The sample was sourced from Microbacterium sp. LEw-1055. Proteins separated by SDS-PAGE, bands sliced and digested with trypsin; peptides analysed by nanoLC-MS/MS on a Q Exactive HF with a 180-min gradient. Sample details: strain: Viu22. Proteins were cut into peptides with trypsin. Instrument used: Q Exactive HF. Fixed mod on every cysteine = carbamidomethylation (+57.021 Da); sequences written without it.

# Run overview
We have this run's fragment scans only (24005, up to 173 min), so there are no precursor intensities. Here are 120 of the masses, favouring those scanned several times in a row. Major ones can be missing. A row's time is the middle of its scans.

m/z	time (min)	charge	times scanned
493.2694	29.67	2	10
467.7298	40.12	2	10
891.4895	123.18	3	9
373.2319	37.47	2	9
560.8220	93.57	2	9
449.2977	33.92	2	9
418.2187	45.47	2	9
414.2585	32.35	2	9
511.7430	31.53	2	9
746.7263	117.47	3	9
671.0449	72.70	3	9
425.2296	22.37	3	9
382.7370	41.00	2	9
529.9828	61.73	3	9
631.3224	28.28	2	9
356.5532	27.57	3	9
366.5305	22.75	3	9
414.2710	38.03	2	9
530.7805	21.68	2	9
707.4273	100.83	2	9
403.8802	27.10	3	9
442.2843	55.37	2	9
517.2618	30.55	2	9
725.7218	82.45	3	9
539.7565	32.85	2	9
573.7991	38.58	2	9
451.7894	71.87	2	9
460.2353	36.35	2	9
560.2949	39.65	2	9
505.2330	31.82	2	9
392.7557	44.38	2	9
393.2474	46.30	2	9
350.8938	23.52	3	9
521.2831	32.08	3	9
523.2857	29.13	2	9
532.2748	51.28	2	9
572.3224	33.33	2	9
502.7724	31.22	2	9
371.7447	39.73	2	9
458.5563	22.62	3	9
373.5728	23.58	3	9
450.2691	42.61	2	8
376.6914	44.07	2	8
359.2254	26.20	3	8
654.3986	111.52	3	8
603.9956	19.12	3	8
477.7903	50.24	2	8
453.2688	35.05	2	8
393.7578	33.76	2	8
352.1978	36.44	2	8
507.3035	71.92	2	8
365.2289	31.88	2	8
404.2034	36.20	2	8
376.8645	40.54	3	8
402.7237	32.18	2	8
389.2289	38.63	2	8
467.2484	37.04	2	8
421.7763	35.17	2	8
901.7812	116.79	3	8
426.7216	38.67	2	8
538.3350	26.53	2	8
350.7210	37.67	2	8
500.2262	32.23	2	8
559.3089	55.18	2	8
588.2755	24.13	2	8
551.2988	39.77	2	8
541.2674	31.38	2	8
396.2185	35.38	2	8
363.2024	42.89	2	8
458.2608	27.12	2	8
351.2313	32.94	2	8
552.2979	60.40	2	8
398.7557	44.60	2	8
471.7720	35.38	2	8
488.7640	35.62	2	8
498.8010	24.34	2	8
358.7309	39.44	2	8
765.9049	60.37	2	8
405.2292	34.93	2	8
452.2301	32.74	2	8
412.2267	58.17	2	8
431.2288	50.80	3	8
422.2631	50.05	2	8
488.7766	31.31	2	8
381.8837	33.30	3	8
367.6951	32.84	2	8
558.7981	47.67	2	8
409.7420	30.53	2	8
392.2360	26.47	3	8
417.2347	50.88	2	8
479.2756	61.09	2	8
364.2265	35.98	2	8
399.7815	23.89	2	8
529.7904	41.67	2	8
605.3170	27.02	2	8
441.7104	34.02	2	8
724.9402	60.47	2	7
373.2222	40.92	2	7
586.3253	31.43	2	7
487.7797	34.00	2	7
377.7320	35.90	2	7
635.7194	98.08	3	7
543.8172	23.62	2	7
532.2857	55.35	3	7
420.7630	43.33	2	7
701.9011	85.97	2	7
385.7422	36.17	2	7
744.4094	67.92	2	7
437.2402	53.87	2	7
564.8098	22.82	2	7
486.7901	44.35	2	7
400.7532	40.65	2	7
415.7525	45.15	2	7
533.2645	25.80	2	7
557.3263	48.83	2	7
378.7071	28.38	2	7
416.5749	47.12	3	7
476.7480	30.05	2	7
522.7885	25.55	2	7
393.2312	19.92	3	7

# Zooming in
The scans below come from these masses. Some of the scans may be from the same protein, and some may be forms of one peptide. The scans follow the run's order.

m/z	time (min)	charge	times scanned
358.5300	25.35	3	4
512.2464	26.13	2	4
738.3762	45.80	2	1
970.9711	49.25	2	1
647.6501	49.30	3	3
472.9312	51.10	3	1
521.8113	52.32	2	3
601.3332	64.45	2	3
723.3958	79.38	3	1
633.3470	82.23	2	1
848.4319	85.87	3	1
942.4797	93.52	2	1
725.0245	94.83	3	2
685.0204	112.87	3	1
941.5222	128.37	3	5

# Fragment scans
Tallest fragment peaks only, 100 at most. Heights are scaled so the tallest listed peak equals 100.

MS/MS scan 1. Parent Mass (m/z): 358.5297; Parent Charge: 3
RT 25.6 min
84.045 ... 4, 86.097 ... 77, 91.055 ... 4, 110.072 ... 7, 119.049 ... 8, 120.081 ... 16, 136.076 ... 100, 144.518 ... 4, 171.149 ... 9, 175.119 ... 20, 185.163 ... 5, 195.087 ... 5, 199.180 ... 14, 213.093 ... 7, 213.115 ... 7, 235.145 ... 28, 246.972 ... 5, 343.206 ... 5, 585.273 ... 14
Proposed sequence: no reliable match

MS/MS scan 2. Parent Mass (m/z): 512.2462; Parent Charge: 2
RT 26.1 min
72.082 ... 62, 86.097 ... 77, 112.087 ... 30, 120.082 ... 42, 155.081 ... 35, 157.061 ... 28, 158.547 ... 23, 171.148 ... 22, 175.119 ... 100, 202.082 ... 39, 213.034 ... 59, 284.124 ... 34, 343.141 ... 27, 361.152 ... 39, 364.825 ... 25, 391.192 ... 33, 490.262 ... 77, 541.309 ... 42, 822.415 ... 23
Proposed sequence: SNGFQVSER - 99%
Assignments: 175.119 -> y1, 391.192 -> y3, 490.262 -> y4, 822.415 -> y7, 202.082 -> b2, 72.082 -> imm. V, 112.087 -> imm. R-NH3, 120.082 -> imm. F

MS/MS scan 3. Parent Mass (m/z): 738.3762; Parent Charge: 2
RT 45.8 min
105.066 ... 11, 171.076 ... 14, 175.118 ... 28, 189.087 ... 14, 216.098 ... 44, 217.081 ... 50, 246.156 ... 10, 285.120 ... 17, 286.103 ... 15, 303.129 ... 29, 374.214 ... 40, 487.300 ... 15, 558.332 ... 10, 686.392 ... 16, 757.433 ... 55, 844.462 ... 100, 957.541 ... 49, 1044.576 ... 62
Proposed sequence: TDSQSLSAQAIGAAR - 99%
Assignments: 175.118 -> y1, 246.156 -> y2, 374.214 -> y4, 487.300 -> y5, 558.332 -> y6, 686.392 -> y7, 757.433 -> y8, 844.462 -> y9, 957.541 -> y10, 1044.576 -> y11, 217.081 -> b2, 286.103 -> b3-H2O, 189.087 -> a2, 216.098 -> internal-SQ, 285.120 -> internal-SQS-H2O, 303.129 -> internal-SQS

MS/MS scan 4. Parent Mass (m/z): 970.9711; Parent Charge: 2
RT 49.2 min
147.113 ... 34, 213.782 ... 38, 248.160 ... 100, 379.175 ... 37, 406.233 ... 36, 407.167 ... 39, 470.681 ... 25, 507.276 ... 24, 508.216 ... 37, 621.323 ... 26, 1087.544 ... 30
Proposed sequence: QTGHTTLDYGFVNTSATK - 85% / QTGHTTLDYGFVNTASTK - 5%
Assignments for the first candidate: 147.113 -> y1, 248.160 -> y2, 406.233 -> y4, 507.276 -> y5, 621.323 -> y6, 1087.544 -> y10, 407.167 -> b4-NH3, 508.216 -> b5-NH3

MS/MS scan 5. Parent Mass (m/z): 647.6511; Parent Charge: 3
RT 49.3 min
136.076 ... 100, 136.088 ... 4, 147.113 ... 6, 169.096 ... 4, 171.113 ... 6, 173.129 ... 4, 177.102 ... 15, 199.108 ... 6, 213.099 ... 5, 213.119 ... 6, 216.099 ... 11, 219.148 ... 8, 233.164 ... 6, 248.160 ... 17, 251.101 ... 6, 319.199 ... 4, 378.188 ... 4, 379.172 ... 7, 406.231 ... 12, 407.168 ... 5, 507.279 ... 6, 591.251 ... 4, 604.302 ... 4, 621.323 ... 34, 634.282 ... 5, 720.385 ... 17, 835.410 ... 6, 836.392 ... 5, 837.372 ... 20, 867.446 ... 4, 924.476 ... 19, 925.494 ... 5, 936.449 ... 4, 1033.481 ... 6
Same neutral mass as scan 4, in a different charge state and at about the same time. Recurring here: that scan's y1, y2, y4, y5 and y6.
Proposed sequence: QTGHTTLDYGFVNTSATK - 90% / QTGHTTLDYGFVNTASTK - 10%
Assignments for the first candidate: 147.113 -> y1, 248.160 -> y2, 319.199 -> y3, 406.231 -> y4, 507.279 -> y5, 621.323 -> y6, 720.385 -> y7, 867.446 -> y8, 924.476 -> y9, 604.302 -> y6-NH3, 407.168 -> b4-NH3, 836.392 -> b8-H2O, 837.372 -> b8-NH3, 216.099 -> internal-NT, 136.076 -> imm. Y

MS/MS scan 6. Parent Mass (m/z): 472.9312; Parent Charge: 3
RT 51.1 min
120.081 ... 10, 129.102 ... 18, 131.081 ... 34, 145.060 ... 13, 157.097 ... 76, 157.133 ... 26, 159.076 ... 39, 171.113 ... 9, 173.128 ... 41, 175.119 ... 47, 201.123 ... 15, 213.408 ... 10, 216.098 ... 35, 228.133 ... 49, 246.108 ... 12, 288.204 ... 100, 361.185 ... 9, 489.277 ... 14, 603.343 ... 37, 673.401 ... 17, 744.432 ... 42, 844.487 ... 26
Proposed sequence: TGSLSGAVAALKGER - 99%
Assignments: 175.119 -> y1, 361.185 -> y3, 489.277 -> y4, 673.401 -> y6, 744.432 -> y7, 159.076 -> b2, 246.108 -> b3, 131.081 -> a2, 216.098 -> internal-SGA, 228.133 -> internal-GAV

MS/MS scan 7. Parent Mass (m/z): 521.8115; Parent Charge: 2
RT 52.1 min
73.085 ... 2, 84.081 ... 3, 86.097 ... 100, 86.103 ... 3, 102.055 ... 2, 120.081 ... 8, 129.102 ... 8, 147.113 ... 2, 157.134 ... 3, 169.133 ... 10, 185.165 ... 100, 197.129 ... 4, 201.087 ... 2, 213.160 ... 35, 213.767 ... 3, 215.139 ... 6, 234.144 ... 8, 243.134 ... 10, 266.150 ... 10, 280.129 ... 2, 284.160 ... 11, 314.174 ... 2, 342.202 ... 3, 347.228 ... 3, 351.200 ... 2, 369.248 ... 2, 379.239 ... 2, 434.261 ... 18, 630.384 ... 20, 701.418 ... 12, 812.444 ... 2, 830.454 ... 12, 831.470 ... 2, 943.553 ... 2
Proposed sequence: VLEAPVSLSK - 99%
Assignments: 147.113 -> y1, 234.144 -> y2, 347.228 -> y3, 434.261 -> y4, 630.384 -> y6, 701.418 -> y7, 830.454 -> y8, 943.553 -> y9, 213.160 -> b2, 342.202 -> b3, 129.102 -> y1-H2O, 812.444 -> y8-H2O, 185.165 -> a2, 169.133 -> internal-PV-CO, 197.129 -> internal-PV, 201.087 -> internal-EA, 215.139 -> internal-LE-CO, 243.134 -> internal-LE, 266.150 -> internal-PVS-H2O, 284.160 -> internal-PVS, 84.081 -> imm. K-NH3, 86.097 -> imm. L/I, 102.055 -> imm. E

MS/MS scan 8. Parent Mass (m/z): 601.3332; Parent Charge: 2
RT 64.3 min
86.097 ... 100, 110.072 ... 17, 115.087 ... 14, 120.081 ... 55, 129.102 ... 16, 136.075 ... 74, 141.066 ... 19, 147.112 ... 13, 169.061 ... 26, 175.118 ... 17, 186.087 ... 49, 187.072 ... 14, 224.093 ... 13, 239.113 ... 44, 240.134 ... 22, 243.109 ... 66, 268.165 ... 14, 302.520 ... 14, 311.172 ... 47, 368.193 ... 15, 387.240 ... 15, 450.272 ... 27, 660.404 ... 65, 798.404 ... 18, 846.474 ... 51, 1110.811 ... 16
Proposed sequence: ANGLGEPIGFVK - 99%
Assignments: 147.112 -> y1, 450.272 -> y4, 660.404 -> y6, 846.474 -> y8, 186.087 -> b2, 243.109 -> b3, 129.102 -> y1-H2O, 169.061 -> b2-NH3, 187.072 -> internal-GE, 268.165 -> internal-PIG, 86.097 -> imm. L/I, 120.081 -> imm. F

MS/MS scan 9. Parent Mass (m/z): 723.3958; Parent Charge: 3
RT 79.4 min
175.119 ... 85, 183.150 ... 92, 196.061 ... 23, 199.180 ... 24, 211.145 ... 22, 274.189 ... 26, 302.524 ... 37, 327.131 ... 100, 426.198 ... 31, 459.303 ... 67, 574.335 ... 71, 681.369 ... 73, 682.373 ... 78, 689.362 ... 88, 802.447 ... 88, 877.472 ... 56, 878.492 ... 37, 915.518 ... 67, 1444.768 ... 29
Proposed sequence: GLPNDVKPGDFLLIDDGKVR - 90%
Assignments: 175.119 -> y1, 274.189 -> y2, 459.303 -> y4, 574.335 -> y5, 689.362 -> y6, 802.447 -> y7, 915.518 -> y8, 1444.768 -> y13, 183.150 -> internal-LP-CO, 211.145 -> internal-LP, 327.131 -> internal-PND, 426.198 -> internal-PNDV

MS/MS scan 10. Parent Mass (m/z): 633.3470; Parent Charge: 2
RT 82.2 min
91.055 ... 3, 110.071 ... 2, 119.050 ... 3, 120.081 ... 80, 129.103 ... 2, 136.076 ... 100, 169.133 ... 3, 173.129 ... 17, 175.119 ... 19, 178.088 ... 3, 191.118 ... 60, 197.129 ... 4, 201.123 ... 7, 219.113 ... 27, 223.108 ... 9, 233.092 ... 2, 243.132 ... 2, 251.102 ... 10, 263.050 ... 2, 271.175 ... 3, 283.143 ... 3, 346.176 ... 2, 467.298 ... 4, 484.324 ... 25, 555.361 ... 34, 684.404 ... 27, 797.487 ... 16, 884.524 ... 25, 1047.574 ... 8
Proposed sequence: AFYSLEAPVLR - 95%
Assignments: 175.119 -> y1, 484.324 -> y4, 555.361 -> y5, 684.404 -> y6, 797.487 -> y7, 884.524 -> y8, 1047.574 -> y9, 219.113 -> b2, 271.175 -> y2-NH3, 467.298 -> y4-NH3, 191.118 -> a2, 169.133 -> internal-PV-CO, 173.129 -> internal-SL-CO, 197.129 -> internal-PV, 201.123 -> internal-SL, 223.108 -> internal-YS-CO, 233.092 -> internal-YS-H2O, 243.132 -> internal-LE, 251.102 -> internal-YS, 120.081 -> imm. F, 136.076 -> imm. Y

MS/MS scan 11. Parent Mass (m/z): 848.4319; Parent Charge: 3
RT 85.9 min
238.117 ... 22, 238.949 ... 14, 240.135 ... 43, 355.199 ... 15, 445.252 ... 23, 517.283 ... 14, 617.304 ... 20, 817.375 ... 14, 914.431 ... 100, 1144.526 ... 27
Proposed sequence: ALSTATLPAAFGPTVTEPAEGDNRVG picked at isotope +1 - 60%
Assignments: 445.252 -> y4, 617.304 -> y6, 817.375 -> y8, 914.431 -> y9, 1144.526 -> y11, 355.199 -> b4-H2O, 240.135 -> internal-PAA

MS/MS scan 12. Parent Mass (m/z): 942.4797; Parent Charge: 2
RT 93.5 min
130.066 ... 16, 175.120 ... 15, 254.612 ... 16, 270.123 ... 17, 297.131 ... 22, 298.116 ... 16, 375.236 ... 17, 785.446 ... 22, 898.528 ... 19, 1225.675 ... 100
Proposed sequence: QWQTDPTELPAEIISR - 90%
Assignments: 175.120 -> y1, 375.236 -> y3, 785.446 -> y7, 898.528 -> y8, 1225.675 -> y11, 297.131 -> b2-H2O, 298.116 -> b2-NH3

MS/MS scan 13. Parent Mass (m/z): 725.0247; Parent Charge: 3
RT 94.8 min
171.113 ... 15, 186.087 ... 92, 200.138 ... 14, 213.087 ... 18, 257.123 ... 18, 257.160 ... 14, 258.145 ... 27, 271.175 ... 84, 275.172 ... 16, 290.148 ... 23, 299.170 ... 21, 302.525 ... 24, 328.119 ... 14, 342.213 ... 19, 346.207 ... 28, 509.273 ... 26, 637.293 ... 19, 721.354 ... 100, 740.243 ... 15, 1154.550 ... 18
Proposed sequence: AGGIAAFIDAEHALDPDYAQK - 90%
Assignments: 275.172 -> y2, 346.207 -> y3, 509.273 -> y4, 721.354 -> y6, 186.087 -> b3, 299.170 -> b4, 257.160 -> y2-H2O, 258.145 -> y2-NH3, 271.175 -> a4, 171.113 -> internal-GI, 213.087 -> internal-DP, 290.148 -> internal-AAF

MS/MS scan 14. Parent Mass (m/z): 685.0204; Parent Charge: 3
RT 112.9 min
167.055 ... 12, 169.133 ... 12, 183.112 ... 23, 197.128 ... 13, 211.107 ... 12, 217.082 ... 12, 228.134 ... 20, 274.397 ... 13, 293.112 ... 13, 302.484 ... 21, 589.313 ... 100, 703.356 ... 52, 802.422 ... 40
Proposed sequence: LNFGVLSEVYEVNPVMSR - 60%
Assignments: 589.313 -> y5, 703.356 -> y6, 802.422 -> y7, 228.134 -> b2, 211.107 -> b2-NH3, 169.133 -> internal-PV-CO, 197.128 -> internal-PV, 217.082 -> internal-SE, 293.112 -> internal-YE

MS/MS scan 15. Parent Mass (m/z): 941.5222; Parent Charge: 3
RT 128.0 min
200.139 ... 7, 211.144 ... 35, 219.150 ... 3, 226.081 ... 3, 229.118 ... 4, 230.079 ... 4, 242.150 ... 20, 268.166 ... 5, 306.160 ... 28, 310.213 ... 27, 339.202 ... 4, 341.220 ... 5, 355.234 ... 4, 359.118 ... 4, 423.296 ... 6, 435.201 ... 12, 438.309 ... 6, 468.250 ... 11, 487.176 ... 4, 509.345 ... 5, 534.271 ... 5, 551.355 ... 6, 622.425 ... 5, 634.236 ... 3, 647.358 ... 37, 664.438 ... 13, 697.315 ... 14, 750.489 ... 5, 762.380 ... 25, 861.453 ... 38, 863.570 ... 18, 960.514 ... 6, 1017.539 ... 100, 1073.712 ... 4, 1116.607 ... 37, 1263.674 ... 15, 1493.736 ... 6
Proposed sequence: AKPLVIQLPIGAENDFVGVVDLVEMR - 99%
Assignments: 306.160 -> y2, 435.201 -> y3, 534.271 -> y4, 647.358 -> y5, 762.380 -> y6, 861.453 -> y7, 960.514 -> y8, 1017.539 -> y9, 1116.607 -> y10, 1263.674 -> y11, 200.139 -> b2, 509.345 -> b5, 622.425 -> b6, 750.489 -> b7, 863.570 -> b8, 1073.712 -> b10, 211.144 -> internal-PL, 229.118 -> internal-DL, 230.079 -> internal-ND, 242.150 -> internal-IQ, 268.166 -> internal-PIG, 310.213 -> internal-PLV, 339.202 -> internal-QLP, 341.220 -> internal-VIQ, 355.234 -> internal-IQL, 359.118 -> internal-END, 423.296 -> internal-PLVI, 438.309 -> internal-KPLV, 551.355 -> internal-PLVIQ, 664.438 -> internal-PLVIQL

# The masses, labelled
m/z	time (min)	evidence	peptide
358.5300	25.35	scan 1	not assigned
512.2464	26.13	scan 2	SNGFQVSER
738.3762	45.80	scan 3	TDSQSLSAQAIGAAR
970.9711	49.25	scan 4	QTGHTTLDYGFVNTSATK
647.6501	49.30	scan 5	QTGHTTLDYGFVNTSATK
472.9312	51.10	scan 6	TGSLSGAVAALKGER
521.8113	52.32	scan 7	VLEAPVSLSK
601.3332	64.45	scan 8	ANGLGEPIGFVK
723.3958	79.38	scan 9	GLPNDVKPGDFLLIDDGKVR
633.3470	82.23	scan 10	AFYSLEAPVLR
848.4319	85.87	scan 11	ALSTATLPAAFGPTVTEPAEGDNRVG picked at isotope +1 (uncertain)
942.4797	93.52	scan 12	QWQTDPTELPAEIISR
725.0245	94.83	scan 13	AGGIAAFIDAEHALDPDYAQK
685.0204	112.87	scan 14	LNFGVLSEVYEVNPVMSR (uncertain)
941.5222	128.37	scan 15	AKPLVIQLPIGAENDFVGVVDLVEMR